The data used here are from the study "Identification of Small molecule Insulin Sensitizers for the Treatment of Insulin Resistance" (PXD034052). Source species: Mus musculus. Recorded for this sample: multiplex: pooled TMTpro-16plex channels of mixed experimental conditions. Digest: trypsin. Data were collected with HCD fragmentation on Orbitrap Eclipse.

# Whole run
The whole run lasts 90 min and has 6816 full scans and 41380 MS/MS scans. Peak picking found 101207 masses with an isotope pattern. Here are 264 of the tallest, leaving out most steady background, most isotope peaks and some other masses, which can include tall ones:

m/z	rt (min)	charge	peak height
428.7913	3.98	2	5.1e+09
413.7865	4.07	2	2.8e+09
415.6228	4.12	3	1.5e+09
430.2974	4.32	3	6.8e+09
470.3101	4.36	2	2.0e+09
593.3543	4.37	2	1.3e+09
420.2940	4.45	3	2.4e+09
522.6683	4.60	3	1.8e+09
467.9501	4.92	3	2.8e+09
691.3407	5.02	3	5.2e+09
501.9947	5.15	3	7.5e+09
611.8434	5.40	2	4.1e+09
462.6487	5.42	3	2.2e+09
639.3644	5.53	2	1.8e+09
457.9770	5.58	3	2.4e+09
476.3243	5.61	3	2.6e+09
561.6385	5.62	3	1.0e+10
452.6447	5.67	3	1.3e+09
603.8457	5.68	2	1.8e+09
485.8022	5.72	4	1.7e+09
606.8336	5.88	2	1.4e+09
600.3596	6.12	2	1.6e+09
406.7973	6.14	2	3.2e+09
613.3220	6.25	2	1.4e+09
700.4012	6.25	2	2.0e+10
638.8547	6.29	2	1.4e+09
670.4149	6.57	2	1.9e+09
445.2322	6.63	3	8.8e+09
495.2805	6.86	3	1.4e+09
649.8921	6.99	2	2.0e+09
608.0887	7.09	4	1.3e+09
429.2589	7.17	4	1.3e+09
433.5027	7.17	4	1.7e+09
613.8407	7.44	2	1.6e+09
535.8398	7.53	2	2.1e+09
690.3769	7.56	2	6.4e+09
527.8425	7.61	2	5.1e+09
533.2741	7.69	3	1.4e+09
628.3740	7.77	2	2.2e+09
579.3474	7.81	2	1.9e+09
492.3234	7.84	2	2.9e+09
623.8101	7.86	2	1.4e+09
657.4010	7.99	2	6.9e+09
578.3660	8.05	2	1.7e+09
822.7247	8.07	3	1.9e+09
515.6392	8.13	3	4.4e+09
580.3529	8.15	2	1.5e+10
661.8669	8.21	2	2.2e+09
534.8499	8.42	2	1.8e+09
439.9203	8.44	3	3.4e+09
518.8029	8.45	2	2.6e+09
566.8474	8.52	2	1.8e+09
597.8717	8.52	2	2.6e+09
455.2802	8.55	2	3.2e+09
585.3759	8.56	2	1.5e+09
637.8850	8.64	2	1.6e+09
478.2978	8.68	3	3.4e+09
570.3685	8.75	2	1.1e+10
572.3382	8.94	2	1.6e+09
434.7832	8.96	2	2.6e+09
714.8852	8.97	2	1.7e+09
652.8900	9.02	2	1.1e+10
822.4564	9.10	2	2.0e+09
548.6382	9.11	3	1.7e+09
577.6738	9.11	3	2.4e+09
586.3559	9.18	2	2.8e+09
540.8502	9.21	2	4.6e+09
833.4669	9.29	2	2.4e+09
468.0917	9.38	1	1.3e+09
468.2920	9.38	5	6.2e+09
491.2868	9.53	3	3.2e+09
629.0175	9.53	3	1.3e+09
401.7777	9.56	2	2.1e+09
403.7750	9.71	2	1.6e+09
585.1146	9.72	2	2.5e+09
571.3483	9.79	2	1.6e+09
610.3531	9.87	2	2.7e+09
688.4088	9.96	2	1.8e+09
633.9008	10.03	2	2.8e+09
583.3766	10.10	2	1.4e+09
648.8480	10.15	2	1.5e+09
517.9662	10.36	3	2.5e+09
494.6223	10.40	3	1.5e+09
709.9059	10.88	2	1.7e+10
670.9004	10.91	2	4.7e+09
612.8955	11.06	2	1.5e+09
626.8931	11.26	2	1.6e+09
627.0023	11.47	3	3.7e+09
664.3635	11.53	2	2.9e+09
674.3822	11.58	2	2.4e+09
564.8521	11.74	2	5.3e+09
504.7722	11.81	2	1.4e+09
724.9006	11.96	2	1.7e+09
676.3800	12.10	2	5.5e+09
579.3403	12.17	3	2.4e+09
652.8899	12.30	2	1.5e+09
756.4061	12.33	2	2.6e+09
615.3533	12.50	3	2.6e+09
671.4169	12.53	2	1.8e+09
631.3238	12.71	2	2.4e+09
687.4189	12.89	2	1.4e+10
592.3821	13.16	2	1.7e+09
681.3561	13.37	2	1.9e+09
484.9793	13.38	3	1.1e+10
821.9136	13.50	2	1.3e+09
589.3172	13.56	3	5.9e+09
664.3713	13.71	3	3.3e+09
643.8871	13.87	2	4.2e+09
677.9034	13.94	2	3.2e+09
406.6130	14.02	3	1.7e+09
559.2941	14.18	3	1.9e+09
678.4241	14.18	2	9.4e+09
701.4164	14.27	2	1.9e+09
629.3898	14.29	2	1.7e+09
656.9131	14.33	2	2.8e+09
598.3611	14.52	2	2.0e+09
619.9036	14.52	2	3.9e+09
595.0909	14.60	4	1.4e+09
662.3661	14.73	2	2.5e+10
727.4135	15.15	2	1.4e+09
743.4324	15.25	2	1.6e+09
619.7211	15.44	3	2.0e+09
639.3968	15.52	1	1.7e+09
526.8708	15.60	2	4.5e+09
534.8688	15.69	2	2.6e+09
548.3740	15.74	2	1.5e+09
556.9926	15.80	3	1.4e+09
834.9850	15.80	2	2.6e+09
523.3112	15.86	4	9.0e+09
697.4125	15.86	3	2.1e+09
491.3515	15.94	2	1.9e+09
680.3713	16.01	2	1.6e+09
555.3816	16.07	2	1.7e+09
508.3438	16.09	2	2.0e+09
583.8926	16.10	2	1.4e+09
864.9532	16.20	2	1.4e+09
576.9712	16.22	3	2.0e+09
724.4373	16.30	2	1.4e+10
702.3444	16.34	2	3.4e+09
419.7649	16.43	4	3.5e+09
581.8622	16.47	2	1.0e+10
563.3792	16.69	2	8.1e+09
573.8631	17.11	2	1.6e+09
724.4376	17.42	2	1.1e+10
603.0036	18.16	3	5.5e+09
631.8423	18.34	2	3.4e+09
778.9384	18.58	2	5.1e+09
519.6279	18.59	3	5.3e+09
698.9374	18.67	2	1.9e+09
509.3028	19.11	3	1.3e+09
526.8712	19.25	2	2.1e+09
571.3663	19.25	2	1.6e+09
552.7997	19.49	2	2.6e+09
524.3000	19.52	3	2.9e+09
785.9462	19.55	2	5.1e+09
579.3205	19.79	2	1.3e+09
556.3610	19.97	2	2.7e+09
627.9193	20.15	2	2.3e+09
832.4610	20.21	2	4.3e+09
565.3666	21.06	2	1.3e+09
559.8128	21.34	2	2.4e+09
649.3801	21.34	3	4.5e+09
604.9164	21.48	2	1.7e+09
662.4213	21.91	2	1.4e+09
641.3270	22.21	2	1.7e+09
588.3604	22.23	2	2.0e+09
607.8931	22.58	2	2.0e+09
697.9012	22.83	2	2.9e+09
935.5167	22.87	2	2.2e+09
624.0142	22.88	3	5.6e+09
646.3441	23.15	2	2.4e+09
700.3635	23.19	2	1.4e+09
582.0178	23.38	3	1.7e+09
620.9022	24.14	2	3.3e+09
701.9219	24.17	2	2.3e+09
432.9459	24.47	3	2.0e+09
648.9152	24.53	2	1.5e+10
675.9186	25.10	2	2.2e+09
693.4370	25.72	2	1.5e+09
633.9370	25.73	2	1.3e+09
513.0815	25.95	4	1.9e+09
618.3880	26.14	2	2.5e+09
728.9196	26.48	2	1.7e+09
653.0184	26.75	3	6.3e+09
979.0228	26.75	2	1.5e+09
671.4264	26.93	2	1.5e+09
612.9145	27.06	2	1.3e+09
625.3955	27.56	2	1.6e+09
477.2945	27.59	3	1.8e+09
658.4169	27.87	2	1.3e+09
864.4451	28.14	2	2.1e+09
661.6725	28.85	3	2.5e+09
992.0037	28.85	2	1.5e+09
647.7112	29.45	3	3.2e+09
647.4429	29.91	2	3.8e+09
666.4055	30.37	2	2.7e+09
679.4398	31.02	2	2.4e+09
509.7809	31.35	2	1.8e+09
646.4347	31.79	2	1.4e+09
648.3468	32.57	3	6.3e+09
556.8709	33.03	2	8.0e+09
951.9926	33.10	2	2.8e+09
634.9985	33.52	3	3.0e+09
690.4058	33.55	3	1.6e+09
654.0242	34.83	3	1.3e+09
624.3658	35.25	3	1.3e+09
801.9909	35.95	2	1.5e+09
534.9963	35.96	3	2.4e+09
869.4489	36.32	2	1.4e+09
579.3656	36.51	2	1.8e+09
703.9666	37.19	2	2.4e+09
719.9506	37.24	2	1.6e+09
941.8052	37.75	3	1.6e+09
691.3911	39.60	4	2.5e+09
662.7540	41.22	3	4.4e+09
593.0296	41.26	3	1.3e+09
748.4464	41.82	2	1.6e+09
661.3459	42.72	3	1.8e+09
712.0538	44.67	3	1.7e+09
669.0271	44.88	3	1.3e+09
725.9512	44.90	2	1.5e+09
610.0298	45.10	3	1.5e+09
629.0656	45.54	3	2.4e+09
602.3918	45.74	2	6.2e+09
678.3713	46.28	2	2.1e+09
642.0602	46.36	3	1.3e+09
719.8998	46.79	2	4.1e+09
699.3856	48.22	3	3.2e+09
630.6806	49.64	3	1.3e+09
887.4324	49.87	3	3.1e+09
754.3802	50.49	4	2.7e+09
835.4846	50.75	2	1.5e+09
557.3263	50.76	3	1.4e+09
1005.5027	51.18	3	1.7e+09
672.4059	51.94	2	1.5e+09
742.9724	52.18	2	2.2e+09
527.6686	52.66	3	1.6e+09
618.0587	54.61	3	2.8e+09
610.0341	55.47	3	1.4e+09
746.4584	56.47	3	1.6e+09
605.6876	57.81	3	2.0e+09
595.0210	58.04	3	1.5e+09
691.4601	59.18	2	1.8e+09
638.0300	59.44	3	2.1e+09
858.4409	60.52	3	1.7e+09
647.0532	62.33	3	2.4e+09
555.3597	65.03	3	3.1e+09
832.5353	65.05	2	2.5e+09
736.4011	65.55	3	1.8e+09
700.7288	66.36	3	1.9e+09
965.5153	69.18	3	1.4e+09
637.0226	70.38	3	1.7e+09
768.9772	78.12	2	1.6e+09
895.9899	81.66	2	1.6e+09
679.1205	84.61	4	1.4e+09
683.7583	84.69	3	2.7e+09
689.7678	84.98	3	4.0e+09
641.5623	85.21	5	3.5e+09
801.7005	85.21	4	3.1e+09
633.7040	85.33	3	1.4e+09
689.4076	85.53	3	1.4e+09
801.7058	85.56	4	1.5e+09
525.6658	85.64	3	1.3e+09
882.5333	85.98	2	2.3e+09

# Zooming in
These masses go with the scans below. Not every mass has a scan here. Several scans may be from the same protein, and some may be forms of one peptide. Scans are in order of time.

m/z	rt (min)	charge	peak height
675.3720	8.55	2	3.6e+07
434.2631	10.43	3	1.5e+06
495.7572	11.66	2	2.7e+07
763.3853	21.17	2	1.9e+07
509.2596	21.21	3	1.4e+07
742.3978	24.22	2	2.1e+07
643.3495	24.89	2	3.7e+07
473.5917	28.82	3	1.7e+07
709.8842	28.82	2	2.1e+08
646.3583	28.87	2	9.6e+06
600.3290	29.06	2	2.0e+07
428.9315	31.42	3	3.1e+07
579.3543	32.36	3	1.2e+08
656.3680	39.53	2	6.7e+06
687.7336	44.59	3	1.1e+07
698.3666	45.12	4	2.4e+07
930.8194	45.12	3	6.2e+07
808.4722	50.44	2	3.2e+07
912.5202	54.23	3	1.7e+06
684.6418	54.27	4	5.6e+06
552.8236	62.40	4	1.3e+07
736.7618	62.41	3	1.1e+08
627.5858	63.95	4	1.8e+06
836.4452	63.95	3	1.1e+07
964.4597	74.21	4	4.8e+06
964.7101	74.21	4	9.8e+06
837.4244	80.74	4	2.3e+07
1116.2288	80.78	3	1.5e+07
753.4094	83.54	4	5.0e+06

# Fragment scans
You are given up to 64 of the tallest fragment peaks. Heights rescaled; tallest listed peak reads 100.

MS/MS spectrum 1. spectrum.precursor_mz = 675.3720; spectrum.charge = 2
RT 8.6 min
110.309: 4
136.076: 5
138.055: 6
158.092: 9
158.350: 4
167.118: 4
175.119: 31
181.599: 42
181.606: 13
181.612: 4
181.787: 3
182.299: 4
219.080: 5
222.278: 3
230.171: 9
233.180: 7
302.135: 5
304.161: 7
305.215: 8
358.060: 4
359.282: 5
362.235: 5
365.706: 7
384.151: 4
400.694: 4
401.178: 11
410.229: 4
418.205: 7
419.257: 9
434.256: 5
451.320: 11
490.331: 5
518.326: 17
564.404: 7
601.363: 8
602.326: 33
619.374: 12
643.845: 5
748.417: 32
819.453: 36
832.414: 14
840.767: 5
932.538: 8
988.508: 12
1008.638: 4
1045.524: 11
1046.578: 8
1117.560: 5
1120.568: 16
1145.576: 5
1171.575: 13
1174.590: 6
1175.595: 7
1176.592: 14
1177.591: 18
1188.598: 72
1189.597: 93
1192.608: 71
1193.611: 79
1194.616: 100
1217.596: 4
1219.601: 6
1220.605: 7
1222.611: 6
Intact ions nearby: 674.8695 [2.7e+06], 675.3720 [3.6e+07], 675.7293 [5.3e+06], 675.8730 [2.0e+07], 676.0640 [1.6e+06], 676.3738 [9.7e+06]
Labelled peaks: [(158.09, "y1-NH3"), (175.12, "y1"), (302.14, "int(TEA)"), (304.16, "y2"), (305.22, "whole tag"), (362.24, "b1"), (401.18, "y3-NH3"), (418.21, "y3"), (419.26, "b2"), (490.33, "a3"), (518.33, "b3"), (601.36, "b4-H2O"), (602.33, "y5"), (619.37, "b4"), (748.42, "b5"), (819.45, "b6"), (832.41, "y7"), (932.54, "b7"), (988.51, "y9"), (1046.58, "b8")]
Rank 1: [TMTpro]-GGVTEALNER
Confidence: confident, 99%
Protein: Serine/threonine-protein kinase RIO3 (Riok3, Q9DBU3)

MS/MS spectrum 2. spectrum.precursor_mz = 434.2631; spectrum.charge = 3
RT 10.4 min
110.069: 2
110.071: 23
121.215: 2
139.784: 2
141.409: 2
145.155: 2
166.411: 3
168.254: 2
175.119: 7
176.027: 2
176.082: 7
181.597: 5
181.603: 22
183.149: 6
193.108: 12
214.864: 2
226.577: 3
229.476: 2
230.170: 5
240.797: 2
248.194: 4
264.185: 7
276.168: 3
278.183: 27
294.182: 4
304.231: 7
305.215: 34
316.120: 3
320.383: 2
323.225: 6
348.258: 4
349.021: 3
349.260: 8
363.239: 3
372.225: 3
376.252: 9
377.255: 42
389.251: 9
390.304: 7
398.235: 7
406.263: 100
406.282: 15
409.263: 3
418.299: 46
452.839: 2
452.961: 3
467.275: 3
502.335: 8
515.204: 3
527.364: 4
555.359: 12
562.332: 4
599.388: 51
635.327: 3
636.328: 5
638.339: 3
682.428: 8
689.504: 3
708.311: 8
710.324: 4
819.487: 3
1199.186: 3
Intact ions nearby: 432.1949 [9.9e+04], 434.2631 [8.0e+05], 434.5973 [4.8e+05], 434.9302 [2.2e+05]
Labelled peaks: [(110.07, "immonium H"), (175.12, "y1"), (276.17, "y2"), (278.18, "b2++"), (305.22, "whole tag"), (372.23, "y3-NH3"), (389.25, "y3"), (390.30, "a1"), (418.30, "b1"), (502.34, "y4"), (527.36, "a2"), (555.36, "b2"), (599.39, "y5"), (682.43, "y6-CH4SO"), (819.49, "y7-CH4SO")]
Rank 1: [TMTpro]-LHM[Oxidation]PLLTR
Confidence: confident, 99%
Protein: Neuropilin-2 (Nrp2, O35375)

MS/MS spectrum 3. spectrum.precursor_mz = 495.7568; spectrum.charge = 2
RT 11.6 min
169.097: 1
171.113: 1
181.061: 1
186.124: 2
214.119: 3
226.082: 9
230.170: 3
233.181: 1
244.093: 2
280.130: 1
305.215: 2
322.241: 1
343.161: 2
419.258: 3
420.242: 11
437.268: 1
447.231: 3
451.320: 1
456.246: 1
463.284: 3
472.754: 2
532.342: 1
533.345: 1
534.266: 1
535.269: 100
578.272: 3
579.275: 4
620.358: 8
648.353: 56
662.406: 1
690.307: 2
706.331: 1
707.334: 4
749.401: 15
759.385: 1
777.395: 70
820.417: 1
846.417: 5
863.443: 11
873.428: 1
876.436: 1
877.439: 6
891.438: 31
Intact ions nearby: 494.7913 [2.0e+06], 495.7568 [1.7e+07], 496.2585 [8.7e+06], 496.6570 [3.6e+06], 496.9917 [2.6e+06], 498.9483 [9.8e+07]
Labelled peaks: [(305.22, "whole tag"), (420.24, "b1"), (456.25, "y5"), (535.27, "b2"), (873.43, "b6")]
Rank 1: [TMTpro]-DDGSPPV
Confidence: probable, 85%
Protein: Serine/threonine-protein kinase RIO3 (Riok3, Q9DBU3) (or a close relative)

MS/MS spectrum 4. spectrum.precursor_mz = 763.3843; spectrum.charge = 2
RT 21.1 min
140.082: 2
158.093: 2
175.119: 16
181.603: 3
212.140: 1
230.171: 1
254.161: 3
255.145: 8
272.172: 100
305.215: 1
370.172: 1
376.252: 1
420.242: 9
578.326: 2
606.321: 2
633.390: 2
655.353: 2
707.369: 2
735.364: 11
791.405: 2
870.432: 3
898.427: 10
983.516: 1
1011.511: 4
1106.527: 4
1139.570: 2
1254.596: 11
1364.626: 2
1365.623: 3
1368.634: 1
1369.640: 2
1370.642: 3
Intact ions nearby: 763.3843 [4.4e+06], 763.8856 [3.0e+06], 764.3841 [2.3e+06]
Labelled peaks: [(158.09, "y1-NH3"), (175.12, "y1"), (254.16, "y2-H2O"), (255.15, "y2-NH3"), (272.17, "y2"), (305.22, "whole tag"), (370.17, "y3-NH3"), (420.24, "b1"), (578.33, "a2"), (606.32, "b2"), (707.37, "a3"), (735.36, "b3"), (791.41, "y6"), (870.43, "a4"), (898.43, "b4"), (983.52, "a5"), (1011.51, "b5"), (1106.53, "y8"), (1139.57, "b6"), (1254.60, "b7")]
Rank 1: [TMTpro]-DWEYIQDPR
Confidence: confident, 99%
Protein: Neuropilin-2 (Nrp2, O35375)

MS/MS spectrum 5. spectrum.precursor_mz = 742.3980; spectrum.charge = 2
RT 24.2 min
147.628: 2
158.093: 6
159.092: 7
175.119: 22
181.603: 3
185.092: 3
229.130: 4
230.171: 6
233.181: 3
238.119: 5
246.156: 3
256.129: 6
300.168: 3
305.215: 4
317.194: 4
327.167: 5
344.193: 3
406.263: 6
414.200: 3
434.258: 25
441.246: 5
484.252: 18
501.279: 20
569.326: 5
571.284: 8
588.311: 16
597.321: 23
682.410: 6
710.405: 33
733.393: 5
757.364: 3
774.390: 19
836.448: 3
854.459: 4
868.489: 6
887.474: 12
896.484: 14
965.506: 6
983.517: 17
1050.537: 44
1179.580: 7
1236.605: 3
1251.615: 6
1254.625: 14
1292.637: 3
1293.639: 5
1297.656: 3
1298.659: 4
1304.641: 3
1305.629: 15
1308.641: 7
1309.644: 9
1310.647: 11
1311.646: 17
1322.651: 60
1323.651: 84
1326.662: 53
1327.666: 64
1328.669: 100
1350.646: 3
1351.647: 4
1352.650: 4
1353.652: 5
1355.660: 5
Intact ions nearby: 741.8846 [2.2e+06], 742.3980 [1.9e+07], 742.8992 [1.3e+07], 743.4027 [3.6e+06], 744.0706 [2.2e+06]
Labelled peaks: [(158.09, "y1-NH3"), (159.09, "immonium W"), (175.12, "y1"), (229.13, "y2-NH3"), (238.12, "int(PSA-H2O)"), (246.16, "y2"), (256.13, "int(PSA)"), (300.17, "y3-NH3"), (305.22, "whole tag"), (317.19, "y3"), (327.17, "int(PSAA)"), (406.26, "a1"), (434.26, "b1"), (484.25, "y5-NH3"), (501.28, "y5"), (569.33, "a2"), (571.28, "y6-NH3"), (588.31, "y6"), (597.32, "b2"), (682.41, "a3"), (710.41, "b3"), (733.39, "precursor-H2O++"), (757.36, "y7-NH3"), (774.39, "y7"), (868.49, "a4"), (887.47, "y8"), (896.48, "b4"), (965.51, "b5-H2O"), (983.52, "b5"), (1050.54, "y9")]
Rank 1: [TMTpro]-EYLWSPSAAR
Confidence: confident, 99%
Protein: Neuropilin-2 (Nrp2, O35375)

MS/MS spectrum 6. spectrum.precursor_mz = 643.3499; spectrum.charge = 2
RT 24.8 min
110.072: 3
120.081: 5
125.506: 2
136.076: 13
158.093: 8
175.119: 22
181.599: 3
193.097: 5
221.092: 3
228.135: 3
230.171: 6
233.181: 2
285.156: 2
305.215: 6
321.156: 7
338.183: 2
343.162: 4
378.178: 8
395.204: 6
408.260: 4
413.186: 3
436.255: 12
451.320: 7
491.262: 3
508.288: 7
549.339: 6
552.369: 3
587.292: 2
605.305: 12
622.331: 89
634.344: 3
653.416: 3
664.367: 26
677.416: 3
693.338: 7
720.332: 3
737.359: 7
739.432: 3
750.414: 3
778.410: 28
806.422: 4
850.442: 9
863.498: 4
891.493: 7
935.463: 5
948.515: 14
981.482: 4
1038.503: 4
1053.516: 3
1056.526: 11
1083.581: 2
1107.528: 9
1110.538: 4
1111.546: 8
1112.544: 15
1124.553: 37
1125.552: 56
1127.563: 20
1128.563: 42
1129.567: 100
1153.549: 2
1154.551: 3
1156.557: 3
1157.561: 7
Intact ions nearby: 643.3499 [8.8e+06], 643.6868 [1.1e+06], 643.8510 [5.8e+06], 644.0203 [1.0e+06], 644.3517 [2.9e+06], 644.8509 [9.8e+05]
Labelled peaks: [(136.08, "immonium Y"), (158.09, "y1-NH3"), (175.12, "y1"), (193.10, "int(GY-CO)"), (221.09, "int(GY)"), (228.14, "int(NL)"), (285.16, "int(NLG)"), (305.22, "whole tag"), (321.16, "y2-NH3"), (338.18, "y2"), (343.16, "int(LDN)"), (378.18, "y3-NH3"), (395.20, "y3"), (408.26, "a1"), (436.26, "b1"), (491.26, "y4-NH3"), (508.29, "y4"), (549.34, "b2"), (605.31, "y5-NH3"), (622.33, "y5"), (634.34, "precursor-H2O++"), (664.37, "b3"), (720.33, "y6-NH3"), (737.36, "y6"), (750.41, "a4"), (778.41, "b4"), (850.44, "y7"), (863.50, "a5"), (891.49, "b5"), (948.52, "b6")]
Rank 1: [TMTpro]-MLDNLGYR
Confidence: confident, 99%
Protein: Alpha-adducin (Add1, Q9QYC0) (or a close relative)

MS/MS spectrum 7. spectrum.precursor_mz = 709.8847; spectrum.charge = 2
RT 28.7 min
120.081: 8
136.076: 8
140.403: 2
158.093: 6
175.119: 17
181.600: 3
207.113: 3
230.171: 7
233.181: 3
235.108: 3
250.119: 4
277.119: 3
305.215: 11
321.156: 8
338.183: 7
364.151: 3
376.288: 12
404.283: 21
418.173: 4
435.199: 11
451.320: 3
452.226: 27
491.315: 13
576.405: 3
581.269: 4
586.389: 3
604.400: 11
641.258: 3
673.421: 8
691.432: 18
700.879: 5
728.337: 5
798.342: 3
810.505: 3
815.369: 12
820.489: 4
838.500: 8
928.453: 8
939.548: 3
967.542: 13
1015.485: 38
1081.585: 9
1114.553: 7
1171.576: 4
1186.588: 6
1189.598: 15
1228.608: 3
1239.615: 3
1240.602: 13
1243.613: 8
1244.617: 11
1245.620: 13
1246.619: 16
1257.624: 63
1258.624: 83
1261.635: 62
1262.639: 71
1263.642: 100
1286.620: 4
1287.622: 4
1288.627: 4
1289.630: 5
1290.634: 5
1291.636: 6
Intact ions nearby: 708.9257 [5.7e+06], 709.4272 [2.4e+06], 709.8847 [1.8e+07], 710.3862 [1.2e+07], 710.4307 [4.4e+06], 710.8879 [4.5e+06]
Labelled peaks: [(120.08, "immonium F"), (136.08, "immonium Y"), (158.09, "y1-NH3"), (175.12, "y1"), (305.22, "whole tag"), (321.16, "y2-NH3"), (338.18, "y2"), (364.15, "int(SFE)"), (376.29, "a1"), (404.28, "b1"), (435.20, "y3-NH3"), (452.23, "y3"), (491.32, "b2"), (576.41, "a3"), (581.27, "y4"), (586.39, "b3-H2O"), (604.40, "b3"), (673.42, "b4-H2O"), (691.43, "b4"), (700.88, "precursor-H2O++"), (728.34, "y5"), (798.34, "y6-NH3"), (810.51, "a5"), (815.37, "y6"), (820.49, "b5-H2O"), (838.50, "b5"), (928.45, "y7"), (939.55, "a6"), (967.54, "b6"), (1015.49, "y8"), (1081.59, "b7")]
Rank 1: [TMTpro]-VSISFENYR
Confidence: confident, 99%
Protein: Serine/threonine-protein kinase RIO3 (Riok3, Q9DBU3)

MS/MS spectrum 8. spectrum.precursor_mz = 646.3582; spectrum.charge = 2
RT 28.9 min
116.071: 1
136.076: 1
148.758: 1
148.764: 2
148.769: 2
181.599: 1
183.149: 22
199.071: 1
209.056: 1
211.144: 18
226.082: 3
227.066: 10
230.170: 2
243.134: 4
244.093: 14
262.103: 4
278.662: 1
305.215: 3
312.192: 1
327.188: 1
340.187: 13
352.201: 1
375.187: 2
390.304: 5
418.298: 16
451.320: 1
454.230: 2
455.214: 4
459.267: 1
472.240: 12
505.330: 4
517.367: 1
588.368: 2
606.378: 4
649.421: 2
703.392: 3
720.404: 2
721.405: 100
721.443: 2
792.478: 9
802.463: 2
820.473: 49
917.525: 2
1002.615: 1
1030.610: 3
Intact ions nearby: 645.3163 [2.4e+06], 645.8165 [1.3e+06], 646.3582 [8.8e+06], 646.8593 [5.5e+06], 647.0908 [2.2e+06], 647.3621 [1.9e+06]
Labelled peaks: [(183.15, "int(PL-CO)"), (211.14, "int(PL)"), (243.13, "int(LE)"), (244.09, "y2-H2O"), (262.10, "y2"), (305.22, "whole tag"), (340.19, "int(PLE)"), (375.19, "y3"), (390.30, "a1"), (418.30, "b1"), (454.23, "y4-H2O"), (455.21, "y4-NH3"), (472.24, "y4"), (505.33, "b2"), (588.37, "b3-H2O"), (606.38, "b3"), (703.39, "b4-H2O"), (721.41, "b4"), (792.48, "a5"), (802.46, "b5-H2O"), (820.47, "b5"), (917.53, "b6"), (1002.62, "a7"), (1030.61, "b7")]
Rank 1: [TMTpro]-ISTDVPLEN
Confidence: confident, 99%
Protein: Neuropilin-2 (Nrp2, O35375)

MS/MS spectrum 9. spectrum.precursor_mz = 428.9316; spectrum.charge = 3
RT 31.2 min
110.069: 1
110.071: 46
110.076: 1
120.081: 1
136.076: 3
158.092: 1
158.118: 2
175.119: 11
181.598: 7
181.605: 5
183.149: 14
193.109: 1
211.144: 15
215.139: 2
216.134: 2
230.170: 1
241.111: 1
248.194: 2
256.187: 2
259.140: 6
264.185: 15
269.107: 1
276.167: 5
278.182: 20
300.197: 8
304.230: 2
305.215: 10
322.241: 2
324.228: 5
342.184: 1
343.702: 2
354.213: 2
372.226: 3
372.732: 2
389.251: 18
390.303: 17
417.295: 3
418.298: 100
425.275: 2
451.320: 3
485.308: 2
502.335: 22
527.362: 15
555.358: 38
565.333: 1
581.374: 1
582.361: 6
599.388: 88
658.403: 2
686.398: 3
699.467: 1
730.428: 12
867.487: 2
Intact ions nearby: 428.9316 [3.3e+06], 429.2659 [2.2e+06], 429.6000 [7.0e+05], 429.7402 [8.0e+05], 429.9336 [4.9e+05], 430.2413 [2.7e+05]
Compared with scan 2, this peptide measures about 15.99 Da lighter. Shared peaks include scan 2's b1, b2, b2++, y1, y2, y3, y4 and y5.
Labelled peaks: [(110.07, "immonium H"), (158.09, "y1-NH3"), (175.12, "y1"), (183.15, "int(PL-CO)"), (211.14, "int(PL)"), (215.14, "int(LT)"), (241.11, "int(HM-CO)"), (259.14, "y2-NH3"), (269.11, "int(HM)"), (276.17, "y2"), (278.18, "b2++"), (300.20, "y5++"), (305.22, "whole tag"), (324.23, "int(PLL)"), (342.18, "int(MPL)"), (343.70, "b3++"), (372.23, "y3-NH3"), (389.25, "y3"), (390.30, "a1"), (418.30, "b1"), (425.28, "int(PLLT)"), (485.31, "y4-NH3"), (502.34, "y4"), (527.36, "a2"), (555.36, "b2"), (581.37, "y5-H2O"), (582.36, "y5-NH3"), (599.39, "y5"), (658.40, "a3"), (686.40, "b3"), (730.43, "y6"), (867.49, "y7")]
Rank 1: [TMTpro]-LHMPLLTR
Confidence: confident, 99%
Protein: Neuropilin-2 (Nrp2, O35375)

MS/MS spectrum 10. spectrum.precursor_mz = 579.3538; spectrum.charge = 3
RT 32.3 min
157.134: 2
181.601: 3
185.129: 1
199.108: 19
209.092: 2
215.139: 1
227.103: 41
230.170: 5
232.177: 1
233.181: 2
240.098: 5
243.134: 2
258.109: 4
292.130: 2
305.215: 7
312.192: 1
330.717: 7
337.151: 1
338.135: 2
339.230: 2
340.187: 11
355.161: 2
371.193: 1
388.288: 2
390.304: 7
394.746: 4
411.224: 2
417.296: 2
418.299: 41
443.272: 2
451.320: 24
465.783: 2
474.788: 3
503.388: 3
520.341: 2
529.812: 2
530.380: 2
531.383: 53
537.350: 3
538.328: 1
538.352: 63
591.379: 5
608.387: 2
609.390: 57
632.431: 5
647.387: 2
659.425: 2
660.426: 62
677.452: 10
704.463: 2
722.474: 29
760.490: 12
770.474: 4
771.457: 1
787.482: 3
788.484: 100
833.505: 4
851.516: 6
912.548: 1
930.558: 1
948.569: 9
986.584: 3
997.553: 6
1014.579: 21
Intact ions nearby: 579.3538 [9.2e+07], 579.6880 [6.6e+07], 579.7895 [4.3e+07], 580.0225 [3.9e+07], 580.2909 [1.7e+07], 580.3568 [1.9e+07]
Labelled peaks: [(157.13, "int(LA-CO)"), (185.13, "int(LA)"), (199.11, "int(PE-CO)"), (209.09, "int(PE-H2O)"), (215.14, "int(IE-CO)"), (227.10, "int(PE)"), (240.10, "int(EQ-H2O)"), (243.13, "int(IE)"), (258.11, "int(EQ)"), (305.22, "whole tag"), (337.15, "int(EQP-H2O)"), (340.19, "int(PEL)"), (355.16, "int(EQP)"), (371.19, "int(IEQ)"), (390.30, "a1"), (411.22, "int(PELA)"), (418.30, "b1"), (451.32, "y1"), (465.78, "y6-H2O++"), (474.79, "y6++"), (503.39, "a2"), (520.34, "y2-H2O"), (529.81, "y7-H2O++"), (531.38, "b2"), (538.35, "y2"), (591.38, "y3-H2O"), (609.39, "y3"), (632.43, "a3"), (660.43, "b3"), (704.46, "y4-H2O"), (722.47, "y4"), (760.49, "a4"), (770.47, "b4-H2O"), (771.46, "b4-NH3"), (788.48, "b4"), (833.51, "y5-H2O"), (851.52, "y5"), (930.56, "y6-H2O"), (948.57, "y6"), (986.58, "a6"), (997.55, "b6-NH3"), (1014.58, "b6")]
Rank 1: [TMTpro]-LIEQPELASK[TMTpro]
Confidence: confident, 99%
Protein: Dihydrofolate reductase (Dhfr, P00375)

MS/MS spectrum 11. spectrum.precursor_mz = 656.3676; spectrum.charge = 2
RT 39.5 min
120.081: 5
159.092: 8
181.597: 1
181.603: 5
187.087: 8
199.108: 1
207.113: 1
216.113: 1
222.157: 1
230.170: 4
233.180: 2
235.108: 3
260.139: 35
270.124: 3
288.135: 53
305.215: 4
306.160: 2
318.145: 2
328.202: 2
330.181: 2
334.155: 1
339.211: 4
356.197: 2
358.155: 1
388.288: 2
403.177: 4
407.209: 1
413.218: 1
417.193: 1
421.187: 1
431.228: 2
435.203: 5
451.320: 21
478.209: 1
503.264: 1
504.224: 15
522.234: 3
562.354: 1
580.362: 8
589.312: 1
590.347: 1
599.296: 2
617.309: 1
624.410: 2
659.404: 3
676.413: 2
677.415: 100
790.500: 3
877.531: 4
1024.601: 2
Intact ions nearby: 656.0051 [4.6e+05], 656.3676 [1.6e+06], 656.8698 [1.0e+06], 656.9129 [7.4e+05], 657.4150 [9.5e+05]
Labelled peaks: [(120.08, "immonium F"), (159.09, "immonium W"), (207.11, "int(FS-CO)"), (235.11, "int(FS)"), (260.14, "a2"), (270.12, "b2-H2O"), (288.14, "b2"), (305.22, "whole tag"), (306.16, "int(WF-CO)"), (334.16, "int(WF)"), (403.18, "int(WFS-H2O)"), (407.21, "a3"), (417.19, "b3-H2O"), (421.19, "int(WFS)"), (435.20, "b3"), (451.32, "y1"), (504.22, "b4-H2O"), (522.23, "b4"), (562.35, "y2-H2O"), (580.36, "y2"), (617.31, "b5-H2O"), (659.40, "y3-H2O"), (677.42, "y3"), (790.50, "y4"), (877.53, "y5"), (1024.60, "y6")]
Rank 1: TWFSIPEK[TMTpro]
Confidence: confident, 99%
Protein: Dihydrofolate reductase (Dhfr, P00375)

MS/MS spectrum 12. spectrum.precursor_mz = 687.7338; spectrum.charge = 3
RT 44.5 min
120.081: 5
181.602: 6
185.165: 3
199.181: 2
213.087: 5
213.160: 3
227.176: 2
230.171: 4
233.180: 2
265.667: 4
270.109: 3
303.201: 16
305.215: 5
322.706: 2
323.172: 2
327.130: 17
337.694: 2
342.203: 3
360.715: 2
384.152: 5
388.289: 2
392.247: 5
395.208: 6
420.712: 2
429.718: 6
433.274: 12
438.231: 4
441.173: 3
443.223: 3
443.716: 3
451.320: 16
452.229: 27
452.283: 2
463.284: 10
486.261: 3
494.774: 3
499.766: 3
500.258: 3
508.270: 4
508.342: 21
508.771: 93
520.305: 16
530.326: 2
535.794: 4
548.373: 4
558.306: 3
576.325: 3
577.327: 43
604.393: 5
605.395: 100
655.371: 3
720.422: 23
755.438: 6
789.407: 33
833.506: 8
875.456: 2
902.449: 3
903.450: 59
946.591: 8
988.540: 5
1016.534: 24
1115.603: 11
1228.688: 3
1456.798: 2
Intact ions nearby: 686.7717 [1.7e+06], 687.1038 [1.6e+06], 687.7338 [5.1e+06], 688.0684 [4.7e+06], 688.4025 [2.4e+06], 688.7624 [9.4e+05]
Labelled peaks: [(185.17, "int(LV-CO)"), (199.18, "int(LL-CO)"), (213.09, "int(PD)"), (213.16, "int(LV)"), (227.18, "int(LL)"), (270.11, "int(GPD)"), (303.20, "y3++"), (305.22, "whole tag"), (327.13, "int(PDN)"), (342.20, "int(LLD)"), (360.72, "y4++"), (384.15, "int(GPDN)"), (392.25, "b1"), (451.32, "y1"), (463.28, "b2"), (508.34, "y2"), (520.31, "b3"), (577.33, "b4"), (605.40, "y3"), (720.42, "y4"), (789.41, "b6"), (833.51, "y5"), (875.46, "a7"), (903.45, "b7"), (946.59, "y6"), (988.54, "a8"), (1016.53, "b8"), (1115.60, "b9"), (1228.69, "b10"), (1456.80, "b12")]
Rank 1: [TMTpro]-SAGGPDNLVLLDPGK[TMTpro]
Confidence: confident, 99%
Protein: Alpha-adducin (Add1, Q9QYC0)

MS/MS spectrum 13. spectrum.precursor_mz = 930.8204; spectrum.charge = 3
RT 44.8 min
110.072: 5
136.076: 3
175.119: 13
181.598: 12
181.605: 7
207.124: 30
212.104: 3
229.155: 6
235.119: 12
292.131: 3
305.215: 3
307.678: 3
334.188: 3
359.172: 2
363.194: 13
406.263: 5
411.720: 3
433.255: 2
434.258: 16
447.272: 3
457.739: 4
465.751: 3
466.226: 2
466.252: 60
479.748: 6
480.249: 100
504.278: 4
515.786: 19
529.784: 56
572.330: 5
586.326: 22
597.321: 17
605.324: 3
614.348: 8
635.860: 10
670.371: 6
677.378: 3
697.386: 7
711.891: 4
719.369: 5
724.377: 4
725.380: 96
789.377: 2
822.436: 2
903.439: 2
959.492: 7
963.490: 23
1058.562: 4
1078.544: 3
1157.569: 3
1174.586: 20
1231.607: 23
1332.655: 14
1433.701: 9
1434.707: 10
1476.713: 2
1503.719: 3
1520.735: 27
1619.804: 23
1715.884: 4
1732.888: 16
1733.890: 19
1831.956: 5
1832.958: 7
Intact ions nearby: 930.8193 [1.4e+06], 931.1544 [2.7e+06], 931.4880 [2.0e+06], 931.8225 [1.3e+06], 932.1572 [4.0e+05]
Labelled peaks: [(110.07, "immonium H"), (136.08, "immonium Y"), (175.12, "y1"), (207.12, "int(PH-CO)"), (212.10, "int(PN)"), (235.12, "int(PH)"), (292.13, "int(YQ)"), (305.22, "whole tag"), (334.19, "int(PHV)"), (359.17, "int(NPF)"), (406.26, "a1"), (434.26, "b1"), (447.27, "int(PHVI)"), (480.25, "b5++"), (504.28, "y4"), (529.78, "b6++"), (586.33, "b7++"), (597.32, "b2"), (605.32, "y5"), (635.86, "b8++"), (670.37, "b9-H2O++"), (697.39, "a3"), (719.37, "y6"), (725.38, "b3"), (822.44, "b4"), (959.49, "b5"), (963.49, "y8"), (1058.56, "b6"), (1157.57, "y10-NH3"), (1174.59, "y10"), (1231.61, "y11"), (1332.66, "y12"), (1433.70, "y13"), (1434.71, "y13 M+1"), (1503.72, "y14-NH3"), (1520.74, "y14"), (1619.80, "y15"), (1732.89, "y16"), (1733.89, "y16 M+1"), (1831.96, "y17"), (1832.96, "y17 M+1")]
Rank 1: [TMTpro]-EYQPHVIVSTTGPNPFNTLTDR
Confidence: confident, 99%
Protein: Alpha-adducin (Add1, Q9QYC0)

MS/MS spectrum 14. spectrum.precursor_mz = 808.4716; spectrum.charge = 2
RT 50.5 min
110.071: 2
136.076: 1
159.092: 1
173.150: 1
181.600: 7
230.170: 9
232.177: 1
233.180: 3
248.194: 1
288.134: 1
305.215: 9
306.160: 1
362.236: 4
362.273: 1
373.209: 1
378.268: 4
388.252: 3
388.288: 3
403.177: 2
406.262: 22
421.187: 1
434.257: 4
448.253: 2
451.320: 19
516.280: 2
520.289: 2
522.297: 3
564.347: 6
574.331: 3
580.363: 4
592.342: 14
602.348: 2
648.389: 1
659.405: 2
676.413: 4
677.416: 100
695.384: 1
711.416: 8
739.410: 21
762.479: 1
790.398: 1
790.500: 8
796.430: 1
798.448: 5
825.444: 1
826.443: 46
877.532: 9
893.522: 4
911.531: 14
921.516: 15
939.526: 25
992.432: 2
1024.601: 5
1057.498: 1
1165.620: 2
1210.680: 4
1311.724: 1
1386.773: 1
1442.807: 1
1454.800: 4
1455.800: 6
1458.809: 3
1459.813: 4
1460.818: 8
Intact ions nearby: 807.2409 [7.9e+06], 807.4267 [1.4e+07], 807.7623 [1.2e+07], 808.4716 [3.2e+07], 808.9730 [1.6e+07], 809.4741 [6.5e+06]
Compared with scan 11, the neutral mass is about 304.21 Da heavier. Shared peaks include scan 11's y1, y2, y3, y4, y5 and y6. Moved by the same mass: that scan's b2 to 592.34, b3 to 739.41, b4 to 826.44.
Labelled peaks: [(159.09, "immonium W"), (305.22, "whole tag"), (378.27, "a1"), (403.18, "int(WFS-H2O)"), (406.26, "b1"), (421.19, "int(WFS)"), (451.32, "y1"), (564.35, "a2"), (574.33, "b2-H2O"), (580.36, "y2"), (592.34, "b2"), (659.41, "y3-H2O"), (677.42, "y3"), (711.42, "a3"), (739.41, "b3"), (790.50, "y4"), (798.45, "a4"), (826.44, "b4"), (877.53, "y5"), (911.53, "a5"), (921.52, "b5-H2O"), (939.53, "b5"), (1024.60, "y6"), (1165.62, "b7"), (1210.68, "y7")]
Rank 1: [TMTpro]-TWFSIPEK[TMTpro]
Confidence: confident, 99%
Protein: Dihydrofolate reductase (Dhfr, P00375)

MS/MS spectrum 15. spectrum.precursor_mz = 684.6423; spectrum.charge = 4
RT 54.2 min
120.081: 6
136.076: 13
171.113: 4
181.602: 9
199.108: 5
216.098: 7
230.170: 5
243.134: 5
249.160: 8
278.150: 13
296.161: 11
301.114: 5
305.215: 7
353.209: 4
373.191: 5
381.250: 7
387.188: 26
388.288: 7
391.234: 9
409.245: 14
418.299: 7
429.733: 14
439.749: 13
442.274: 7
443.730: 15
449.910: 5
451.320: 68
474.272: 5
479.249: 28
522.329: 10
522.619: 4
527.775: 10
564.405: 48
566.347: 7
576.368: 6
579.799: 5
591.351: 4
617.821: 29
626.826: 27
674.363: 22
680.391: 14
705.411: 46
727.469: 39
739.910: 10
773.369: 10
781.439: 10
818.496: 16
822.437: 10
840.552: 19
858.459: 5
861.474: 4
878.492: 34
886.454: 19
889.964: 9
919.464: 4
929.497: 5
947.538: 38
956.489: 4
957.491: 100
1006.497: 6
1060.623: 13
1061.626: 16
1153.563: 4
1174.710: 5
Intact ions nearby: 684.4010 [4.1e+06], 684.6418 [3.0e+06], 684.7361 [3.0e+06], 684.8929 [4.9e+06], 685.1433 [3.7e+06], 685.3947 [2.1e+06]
Labelled peaks: [(136.08, "immonium Y"), (171.11, "int(PT-CO)"), (199.11, "int(PT)"), (278.15, "int(PPT-H2O)"), (296.16, "int(PPT)"), (305.22, "whole tag"), (387.19, "b4++"), (409.25, "int(PPTI)"), (442.27, "b1"), (443.73, "b5++"), (451.32, "y1"), (479.25, "b6++"), (522.33, "int(PPTII)"), (527.78, "b7++"), (564.41, "y2"), (617.82, "b9-H2O++"), (626.83, "b9++"), (674.36, "b10-H2O++"), (680.39, "precursor-NH3++++"), (727.47, "y3"), (739.91, "b11++"), (773.37, "b4"), (840.55, "y4"), (858.46, "a5"), (886.45, "b5"), (889.96, "b15-H2O++"), (929.50, "a6"), (957.49, "b6")]
Rank 1: [TMTpro]-HC[Carbamidomethyl]GNIAPPTIISSGSVLYIK[TMTpro]
Confidence: confident, 99%
Protein: Neuropilin-2 (Nrp2, O35375)

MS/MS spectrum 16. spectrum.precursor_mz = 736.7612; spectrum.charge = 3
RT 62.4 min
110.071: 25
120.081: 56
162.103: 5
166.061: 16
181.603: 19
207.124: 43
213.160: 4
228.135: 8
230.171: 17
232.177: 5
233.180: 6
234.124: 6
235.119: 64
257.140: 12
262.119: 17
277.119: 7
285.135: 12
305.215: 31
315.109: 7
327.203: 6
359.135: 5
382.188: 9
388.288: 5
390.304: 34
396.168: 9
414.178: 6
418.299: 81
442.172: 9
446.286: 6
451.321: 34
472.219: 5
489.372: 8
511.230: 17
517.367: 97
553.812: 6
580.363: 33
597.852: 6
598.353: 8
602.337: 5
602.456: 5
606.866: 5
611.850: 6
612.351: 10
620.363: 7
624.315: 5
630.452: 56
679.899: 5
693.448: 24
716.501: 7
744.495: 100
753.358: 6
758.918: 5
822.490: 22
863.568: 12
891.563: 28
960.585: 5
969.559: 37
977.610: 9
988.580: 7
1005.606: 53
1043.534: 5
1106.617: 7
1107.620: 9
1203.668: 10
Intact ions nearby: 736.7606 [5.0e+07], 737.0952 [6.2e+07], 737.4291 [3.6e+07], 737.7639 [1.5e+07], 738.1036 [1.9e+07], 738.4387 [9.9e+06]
Labelled peaks: [(110.07, "immonium H"), (120.08, "immonium F"), (207.12, "int(PH-CO)"), (213.16, "int(VL)"), (228.14, "int(LN)"), (234.12, "int(NF-CO)"), (235.12, "int(PH)"), (257.14, "int(HF-CO)"), (262.12, "int(NF)"), (277.12, "int(FE)"), (285.14, "int(HF)"), (305.22, "whole tag"), (327.20, "int(VLN)"), (382.19, "int(PHF)"), (390.30, "a1"), (396.17, "int(HFE-H2O)"), (414.18, "int(HFE)"), (418.30, "b1"), (451.32, "y1"), (489.37, "a2"), (511.23, "int(PHFE)"), (517.37, "b2"), (553.81, "y6++"), (580.36, "y2"), (602.34, "y7++"), (602.46, "a3"), (611.85, "b8-NH3++"), (620.36, "b8++"), (624.32, "int(PHFEI)"), (630.45, "b3"), (693.45, "y3"), (716.50, "a4"), (744.50, "b4"), (753.36, "int(PHFEIE)"), (822.49, "y4"), (863.57, "a5"), (891.56, "b5"), (969.56, "y5"), (977.61, "a6"), (988.58, "b6-NH3"), (1005.61, "b6"), (1106.62, "y6"), (1107.62, "y6 M+1"), (1203.67, "y7")]
Rank 1: [TMTpro]-IVLNFNPHFEIEK[TMTpro]
Confidence: confident, 99%
Protein: Neuropilin-2 (Nrp2, O35375)

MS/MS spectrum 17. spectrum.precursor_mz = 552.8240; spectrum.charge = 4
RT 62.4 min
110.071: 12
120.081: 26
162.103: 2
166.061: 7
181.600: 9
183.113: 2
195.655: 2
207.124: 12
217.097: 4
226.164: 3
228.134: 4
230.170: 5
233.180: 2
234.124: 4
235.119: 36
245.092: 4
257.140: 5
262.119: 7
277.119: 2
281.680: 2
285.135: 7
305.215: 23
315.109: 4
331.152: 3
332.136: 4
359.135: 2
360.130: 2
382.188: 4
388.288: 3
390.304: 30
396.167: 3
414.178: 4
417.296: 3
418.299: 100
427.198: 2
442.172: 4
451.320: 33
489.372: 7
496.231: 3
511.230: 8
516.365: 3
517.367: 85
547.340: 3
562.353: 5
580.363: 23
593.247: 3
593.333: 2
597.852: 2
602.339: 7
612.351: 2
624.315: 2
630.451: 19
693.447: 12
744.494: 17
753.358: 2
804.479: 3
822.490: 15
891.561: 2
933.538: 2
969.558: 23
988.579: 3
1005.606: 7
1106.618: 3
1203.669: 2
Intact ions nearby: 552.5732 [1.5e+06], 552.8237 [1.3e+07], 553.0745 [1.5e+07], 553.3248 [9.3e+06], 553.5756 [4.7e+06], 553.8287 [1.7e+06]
The same neutral mass as scan 16, in a different charge state and at about the same time. The peaks in common include scan 16's y1, y2, y3, y4, y5, y6, y7 and y7++.
Labelled peaks: [(110.07, "immonium H"), (120.08, "immonium F"), (207.12, "int(PH-CO)"), (226.16, "y1++"), (228.13, "int(LN)"), (234.12, "int(NF-CO)"), (235.12, "int(PH)"), (257.14, "int(HF-CO)"), (262.12, "int(NF)"), (277.12, "int(FE)"), (281.68, "y2-H2O++"), (285.14, "int(HF)"), (305.22, "whole tag"), (382.19, "int(PHF)"), (390.30, "a1"), (396.17, "int(HFE-H2O)"), (414.18, "int(HFE)"), (418.30, "b1"), (451.32, "y1"), (489.37, "a2"), (496.23, "int(FNPH)"), (511.23, "int(PHFE)"), (517.37, "b2"), (562.35, "y2-H2O"), (580.36, "y2"), (593.33, "y7-H2O++"), (602.34, "y7++"), (624.32, "int(PHFEI)"), (630.45, "b3"), (693.45, "y3"), (744.49, "b4"), (753.36, "int(PHFEIE)"), (804.48, "y4-H2O"), (822.49, "y4"), (891.56, "b5"), (969.56, "y5"), (988.58, "b6-NH3"), (1005.61, "b6"), (1106.62, "y6"), (1203.67, "y7")]
Rank 1: [TMTpro]-IVLNFNPHFEIEK[TMTpro]
Confidence: confident, 99%
Protein: Neuropilin-2 (Nrp2, O35375)

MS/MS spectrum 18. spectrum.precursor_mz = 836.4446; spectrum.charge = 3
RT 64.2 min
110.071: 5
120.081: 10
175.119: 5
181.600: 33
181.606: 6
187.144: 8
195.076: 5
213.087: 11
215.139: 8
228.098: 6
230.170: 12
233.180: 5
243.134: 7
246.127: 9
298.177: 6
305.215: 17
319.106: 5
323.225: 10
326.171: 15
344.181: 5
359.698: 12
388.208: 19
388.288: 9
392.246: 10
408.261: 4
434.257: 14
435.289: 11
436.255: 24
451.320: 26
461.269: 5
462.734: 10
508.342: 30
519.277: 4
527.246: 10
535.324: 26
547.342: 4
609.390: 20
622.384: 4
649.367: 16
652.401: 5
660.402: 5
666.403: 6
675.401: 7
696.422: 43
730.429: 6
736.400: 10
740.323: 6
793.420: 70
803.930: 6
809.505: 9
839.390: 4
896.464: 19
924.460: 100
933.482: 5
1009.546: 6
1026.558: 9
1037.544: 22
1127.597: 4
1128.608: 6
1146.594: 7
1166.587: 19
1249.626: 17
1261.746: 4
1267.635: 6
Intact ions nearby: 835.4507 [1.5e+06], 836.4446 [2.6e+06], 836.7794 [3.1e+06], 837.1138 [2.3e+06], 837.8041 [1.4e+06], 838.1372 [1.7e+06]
Labelled peaks: [(187.14, "int(TI-CO)"), (215.14, "int(TI)"), (243.13, "int(LE)"), (305.22, "whole tag"), (319.11, "int(TGC[Carbamidomethyl])"), (326.17, "int(LET-H2O)"), (344.18, "int(LET)"), (408.26, "a1"), (436.26, "b1"), (451.32, "y1"), (508.34, "y2"), (535.32, "b2"), (609.39, "y3"), (649.37, "b3"), (696.42, "y4"), (736.40, "b4"), (793.42, "b5"), (809.51, "y5"), (896.46, "a6"), (924.46, "b6"), (1009.55, "a7"), (1026.56, "y7"), (1037.54, "b7"), (1127.60, "y8"), (1166.59, "b8"), (1249.63, "b9-H2O"), (1267.64, "b9")]
Rank 1: [TMTpro]-MVNSGMLETITGC[Carbamidomethyl]ISTGK[TMTpro]
Confidence: confident, 99%
Protein: Serine/threonine-protein kinase RIO3 (Riok3, Q9DBU3)

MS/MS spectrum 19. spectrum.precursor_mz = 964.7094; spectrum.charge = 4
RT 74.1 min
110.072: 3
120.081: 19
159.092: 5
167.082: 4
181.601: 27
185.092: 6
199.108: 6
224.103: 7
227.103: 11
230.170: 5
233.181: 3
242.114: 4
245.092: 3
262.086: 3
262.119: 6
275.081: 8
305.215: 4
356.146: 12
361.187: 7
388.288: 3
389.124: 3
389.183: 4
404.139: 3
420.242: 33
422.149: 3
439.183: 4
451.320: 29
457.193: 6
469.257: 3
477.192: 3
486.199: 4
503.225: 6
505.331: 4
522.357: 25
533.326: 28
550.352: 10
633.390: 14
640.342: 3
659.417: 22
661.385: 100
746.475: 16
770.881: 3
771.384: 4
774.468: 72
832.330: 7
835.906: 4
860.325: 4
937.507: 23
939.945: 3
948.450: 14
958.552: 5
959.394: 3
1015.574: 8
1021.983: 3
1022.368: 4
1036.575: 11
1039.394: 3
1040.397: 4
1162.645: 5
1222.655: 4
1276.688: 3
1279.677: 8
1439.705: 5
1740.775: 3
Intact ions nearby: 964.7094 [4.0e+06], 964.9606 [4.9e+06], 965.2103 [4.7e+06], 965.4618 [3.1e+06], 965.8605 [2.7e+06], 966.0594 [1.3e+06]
Labelled peaks: [(110.07, "immonium H"), (120.08, "immonium F"), (159.09, "immonium W"), (167.08, "int(PS-H2O)"), (185.09, "int(PS)"), (199.11, "int(PE-CO)"), (224.10, "int(PSG-H2O)"), (227.10, "int(PE)"), (242.11, "int(PSG)"), (262.09, "int(TC[Carbamidomethyl])"), (262.12, "int(FN)"), (275.08, "int(NC[Carbamidomethyl])"), (305.22, "whole tag"), (356.15, "int(PEE)"), (389.12, "int(NC[Carbamidomethyl]N)"), (389.18, "int(PSGF)"), (404.14, "int(C[Carbamidomethyl]GW)"), (420.24, "b1"), (422.15, "int(FNC[Carbamidomethyl])"), (451.32, "y1"), (457.19, "int(PEET)"), (469.26, "y5++"), (503.23, "int(PSGFN)"), (505.33, "a2"), (522.36, "y2"), (533.33, "b2"), (633.39, "a3"), (640.34, "y8++"), (659.42, "y3"), (661.39, "b3"), (746.48, "a4"), (770.88, "y10++"), (771.38, "y10++ M+1"), (774.47, "b4"), (937.51, "y5"), (939.95, "y13-NH3++"), (948.45, "y13++"), (958.55, "b6"), (1015.57, "b7"), (1021.98, "y14++"), (1036.58, "y6"), (1162.65, "b8"), (1222.66, "y7"), (1276.69, "b9"), (1279.68, "y8"), (1439.71, "y9")]
Rank 1: [TMTpro]-DLQLPSGFNC[Carbamidomethyl]NFDFPEETC[Carbamidomethyl]GWVYDHAK[TMTpro] as its M+1 isotope
Confidence: confident, 98%
Protein: Neuropilin-2 (Nrp2, O35375)

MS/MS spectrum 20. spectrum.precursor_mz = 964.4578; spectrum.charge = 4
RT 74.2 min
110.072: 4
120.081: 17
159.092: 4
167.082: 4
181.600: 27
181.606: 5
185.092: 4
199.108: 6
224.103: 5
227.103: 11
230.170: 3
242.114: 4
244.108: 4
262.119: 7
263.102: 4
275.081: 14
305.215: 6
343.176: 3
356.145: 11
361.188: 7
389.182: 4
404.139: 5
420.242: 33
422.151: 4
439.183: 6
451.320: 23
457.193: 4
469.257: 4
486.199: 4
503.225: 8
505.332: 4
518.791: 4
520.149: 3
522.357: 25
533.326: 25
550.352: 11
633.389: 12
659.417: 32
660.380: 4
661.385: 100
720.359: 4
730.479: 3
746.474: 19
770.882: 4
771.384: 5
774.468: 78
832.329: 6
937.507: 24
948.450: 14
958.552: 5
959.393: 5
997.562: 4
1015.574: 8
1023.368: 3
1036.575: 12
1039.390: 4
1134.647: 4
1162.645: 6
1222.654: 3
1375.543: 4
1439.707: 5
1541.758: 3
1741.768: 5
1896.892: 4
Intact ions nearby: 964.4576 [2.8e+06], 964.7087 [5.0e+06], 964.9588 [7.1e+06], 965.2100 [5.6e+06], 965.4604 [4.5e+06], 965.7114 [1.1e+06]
Labelled peaks: [(110.07, "immonium H"), (120.08, "immonium F"), (159.09, "immonium W"), (167.08, "int(PS-H2O)"), (185.09, "int(PS)"), (199.11, "int(PE-CO)"), (224.10, "int(PSG-H2O)"), (227.10, "int(PE)"), (242.11, "int(PSG)"), (244.11, "int(GW)"), (262.12, "int(FN)"), (263.10, "int(FD)"), (275.08, "int(NC[Carbamidomethyl])"), (305.22, "whole tag"), (343.18, "int(GWV)"), (356.15, "int(PEE)"), (389.18, "int(PSGF)"), (404.14, "int(C[Carbamidomethyl]GW)"), (420.24, "b1"), (422.15, "int(FNC[Carbamidomethyl])"), (451.32, "y1"), (457.19, "int(PEET)"), (469.26, "y5++"), (503.23, "int(PSGFN)"), (505.33, "a2"), (518.79, "y6++"), (522.36, "y2"), (533.33, "b2"), (633.39, "a3"), (659.42, "y3"), (661.39, "b3"), (720.36, "y9++"), (746.47, "a4"), (770.88, "y10++"), (771.38, "y10++ M+1"), (774.47, "b4"), (937.51, "y5"), (948.45, "y13++"), (958.55, "b6"), (997.56, "b7-H2O"), (1015.57, "b7"), (1036.58, "y6"), (1134.65, "a8"), (1162.65, "b8"), (1222.65, "y7"), (1439.71, "y9")]
Rank 1: [TMTpro]-DLQLPSGFNC[Carbamidomethyl]NFDFPEETC[Carbamidomethyl]GWVYDHAK[TMTpro]
Confidence: confident, 99%
Protein: Neuropilin-2 (Nrp2, O35375)

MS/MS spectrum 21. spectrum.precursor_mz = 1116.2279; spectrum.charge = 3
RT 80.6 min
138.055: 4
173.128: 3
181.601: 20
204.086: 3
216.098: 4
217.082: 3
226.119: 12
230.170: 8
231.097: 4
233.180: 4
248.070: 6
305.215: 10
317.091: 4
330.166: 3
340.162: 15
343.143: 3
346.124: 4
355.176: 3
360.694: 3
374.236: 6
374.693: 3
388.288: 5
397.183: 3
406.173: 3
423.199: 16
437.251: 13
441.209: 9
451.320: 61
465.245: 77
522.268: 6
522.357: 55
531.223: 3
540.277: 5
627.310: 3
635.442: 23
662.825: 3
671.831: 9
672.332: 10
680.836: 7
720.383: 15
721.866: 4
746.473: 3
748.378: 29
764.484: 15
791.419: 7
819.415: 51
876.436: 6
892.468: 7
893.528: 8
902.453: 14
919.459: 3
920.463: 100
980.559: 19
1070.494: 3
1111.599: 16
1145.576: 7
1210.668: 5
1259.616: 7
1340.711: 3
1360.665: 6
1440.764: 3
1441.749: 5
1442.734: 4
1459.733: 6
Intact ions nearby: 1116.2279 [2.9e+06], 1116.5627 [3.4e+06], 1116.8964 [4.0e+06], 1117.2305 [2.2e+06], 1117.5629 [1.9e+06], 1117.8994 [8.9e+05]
Labelled peaks: [(216.10, "int(NT)"), (217.08, "int(SE)"), (226.12, "int(PQ)"), (231.10, "int(TE)"), (248.07, "int(SC[Carbamidomethyl])"), (305.22, "whole tag"), (330.17, "int(TEV)"), (340.16, "int(PQN)"), (346.12, "int(SEE)"), (355.18, "int(PWA)"), (374.24, "y4-NH3++"), (437.25, "a1"), (441.21, "int(TPQN)"), (451.32, "y1"), (465.25, "b1"), (522.36, "y2"), (540.28, "int(PQNTV)"), (627.31, "int(PQNTVS)"), (635.44, "y3"), (720.38, "a3"), (746.47, "y4-H2O"), (748.38, "b3"), (764.48, "y4"), (791.42, "a4"), (819.42, "b4"), (892.47, "a5"), (893.53, "y5"), (902.45, "b5-H2O"), (920.46, "b5"), (980.56, "y6"), (1111.60, "y7"), (1145.58, "b7"), (1210.67, "y8"), (1259.62, "b8"), (1360.67, "b9"), (1440.76, "y10"), (1459.73, "b10")]
Rank 1: [TMTpro]-C[Carbamidomethyl]PWATPQNTVSC[Carbamidomethyl]SLTEVMSEELAK[TMTpro]
Confidence: confident, 99%
Protein: Serine/threonine-protein kinase RIO3 (Riok3, Q9DBU3)

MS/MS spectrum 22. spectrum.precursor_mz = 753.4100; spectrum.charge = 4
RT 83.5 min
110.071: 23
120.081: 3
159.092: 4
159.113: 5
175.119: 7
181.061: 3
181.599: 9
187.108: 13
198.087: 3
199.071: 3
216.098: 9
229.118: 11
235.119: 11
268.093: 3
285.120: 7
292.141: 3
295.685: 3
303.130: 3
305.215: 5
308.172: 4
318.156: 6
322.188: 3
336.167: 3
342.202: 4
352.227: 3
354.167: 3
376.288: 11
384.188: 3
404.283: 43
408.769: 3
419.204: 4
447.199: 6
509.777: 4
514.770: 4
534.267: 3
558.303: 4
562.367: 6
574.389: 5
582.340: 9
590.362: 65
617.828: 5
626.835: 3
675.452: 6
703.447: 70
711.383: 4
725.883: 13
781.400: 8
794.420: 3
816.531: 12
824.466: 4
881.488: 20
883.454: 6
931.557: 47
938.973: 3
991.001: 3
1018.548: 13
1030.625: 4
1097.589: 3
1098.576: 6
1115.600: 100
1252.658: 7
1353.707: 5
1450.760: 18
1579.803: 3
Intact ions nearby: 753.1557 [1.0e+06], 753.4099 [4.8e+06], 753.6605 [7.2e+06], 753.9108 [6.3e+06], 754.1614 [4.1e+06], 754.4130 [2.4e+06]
Labelled peaks: [(110.07, "immonium H"), (120.08, "immonium F"), (159.09, "immonium W"), (159.11, "int(VS-CO)"), (175.12, "y1"), (187.11, "int(VS)"), (198.09, "int(SQ-H2O)"), (216.10, "int(SQ)"), (229.12, "int(ID)"), (235.12, "int(HP)"), (285.12, "int(SQS-H2O)"), (292.14, "int(PHG)"), (303.13, "int(SQS)"), (305.22, "whole tag"), (308.17, "int(HGL)"), (318.16, "int(PTH-H2O)"), (322.19, "y2"), (336.17, "int(PTH)"), (342.20, "int(LID)"), (376.29, "a1"), (404.28, "b1"), (509.78, "y8++"), (534.27, "int(PHGLE)"), (558.30, "y9++"), (562.37, "a2"), (582.34, "y4"), (590.36, "b2"), (617.83, "y10-H2O++"), (626.84, "y10++"), (675.45, "a3"), (703.45, "b3"), (711.38, "y5"), (725.88, "y12++"), (781.40, "y13-H2O++"), (816.53, "b4"), (824.47, "y6"), (881.49, "y7"), (883.45, "y15++"), (931.56, "b5"), (938.97, "y16-NH3++"), (991.00, "y17++"), (1018.55, "y8"), (1030.63, "b6"), (1097.59, "y9-H2O"), (1098.58, "y9-NH3"), (1115.60, "y9"), (1252.66, "y10"), (1353.71, "y11"), (1450.76, "y12"), (1579.80, "y13")]
Rank 1: [TMTpro]-VWLIDVSQSVEPTHPHGLEFLFR
Confidence: confident, 99%
Protein: Serine/threonine-protein kinase RIO3 (Riok3, Q9DBU3)

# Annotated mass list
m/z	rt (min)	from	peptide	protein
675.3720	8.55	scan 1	[TMTpro]-GGVTEALNER	Riok3
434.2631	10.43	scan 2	[TMTpro]-LHM[Oxidation]PLLTR	Nrp2
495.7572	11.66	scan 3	[TMTpro]-DDGSPPV	Riok3 (or a close relative)
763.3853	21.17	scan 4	[TMTpro]-DWEYIQDPR	Nrp2
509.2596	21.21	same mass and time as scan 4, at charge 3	[TMTpro]-DWEYIQDPR	Nrp2
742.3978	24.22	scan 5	[TMTpro]-EYLWSPSAAR	Nrp2
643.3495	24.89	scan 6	[TMTpro]-MLDNLGYR	Add1 (or a close relative)
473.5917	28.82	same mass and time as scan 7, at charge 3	[TMTpro]-VSISFENYR	Riok3
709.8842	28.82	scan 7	[TMTpro]-VSISFENYR	Riok3
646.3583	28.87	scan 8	[TMTpro]-ISTDVPLEN	Nrp2
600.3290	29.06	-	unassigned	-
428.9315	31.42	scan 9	[TMTpro]-LHMPLLTR	Nrp2
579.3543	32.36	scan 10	[TMTpro]-LIEQPELASK[TMTpro]	Dhfr
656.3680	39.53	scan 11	TWFSIPEK[TMTpro]	Dhfr
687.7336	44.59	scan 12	[TMTpro]-SAGGPDNLVLLDPGK[TMTpro]	Add1
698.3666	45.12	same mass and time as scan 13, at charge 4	[TMTpro]-EYQPHVIVSTTGPNPFNTLTDR	Add1
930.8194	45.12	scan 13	[TMTpro]-EYQPHVIVSTTGPNPFNTLTDR	Add1
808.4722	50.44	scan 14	[TMTpro]-TWFSIPEK[TMTpro]	Dhfr
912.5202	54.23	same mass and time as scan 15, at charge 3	[TMTpro]-HC[Carbamidomethyl]GNIAPPTIISSGSVLYIK[TMTpro]	Nrp2
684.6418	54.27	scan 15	[TMTpro]-HC[Carbamidomethyl]GNIAPPTIISSGSVLYIK[TMTpro]	Nrp2
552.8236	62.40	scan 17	[TMTpro]-IVLNFNPHFEIEK[TMTpro]	Nrp2
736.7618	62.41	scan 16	[TMTpro]-IVLNFNPHFEIEK[TMTpro]	Nrp2
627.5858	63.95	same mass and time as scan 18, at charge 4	[TMTpro]-MVNSGMLETITGC[Carbamidomethyl]ISTGK[TMTpro]	Riok3
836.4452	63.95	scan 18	[TMTpro]-MVNSGMLETITGC[Carbamidomethyl]ISTGK[TMTpro]	Riok3
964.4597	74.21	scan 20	[TMTpro]-DLQLPSGFNC[Carbamidomethyl]NFDFPEETC[Carbamidomethyl]GWVYDHAK[TMTpro]	Nrp2
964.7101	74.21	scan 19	[TMTpro]-DLQLPSGFNC[Carbamidomethyl]NFDFPEETC[Carbamidomethyl]GWVYDHAK[TMTpro] as its M+1 isotope	Nrp2
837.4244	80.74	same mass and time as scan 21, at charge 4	[TMTpro]-C[Carbamidomethyl]PWATPQNTVSC[Carbamidomethyl]SLTEVMSEELAK[TMTpro]	Riok3
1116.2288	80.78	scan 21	[TMTpro]-C[Carbamidomethyl]PWATPQNTVSC[Carbamidomethyl]SLTEVMSEELAK[TMTpro]	Riok3
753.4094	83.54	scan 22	[TMTpro]-VWLIDVSQSVEPTHPHGLEFLFR	Riok3

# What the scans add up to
- Scans 1, 3, 7, 18, 21 and 22: 6 peptides of Serine/threonine-protein kinase RIO3 (Riok3, Q9DBU3). These scans cover residues 22-45, 109-117, 244-261, 419-441, 453-462 and 509-515 of its 519 residues. 1 of the peptides could also come from a close relative.
- Scans 2, 4, 5, 8, 9, 15, 16, 17, 19 and 20: 7 peptides of Neuropilin-2 (Nrp2, O35375). These scans cover residues 68-80, 104-123, 398-405, 457-466, 534-542, 637-663 and 791-799 of its 931 residues.
- Scans 6, 12 and 13: 3 peptides of Alpha-adducin (Add1, Q9QYC0). These scans cover residues 334-348, 383-390 and 549-570 of its 735 residues. 1 of the peptides could also come from a close relative.
- Scans 10, 11 and 14: 2 peptides of Dihydrofolate reductase (Dhfr, P00375). These scans cover residues 57-64 and 100-109 of its 187 residues.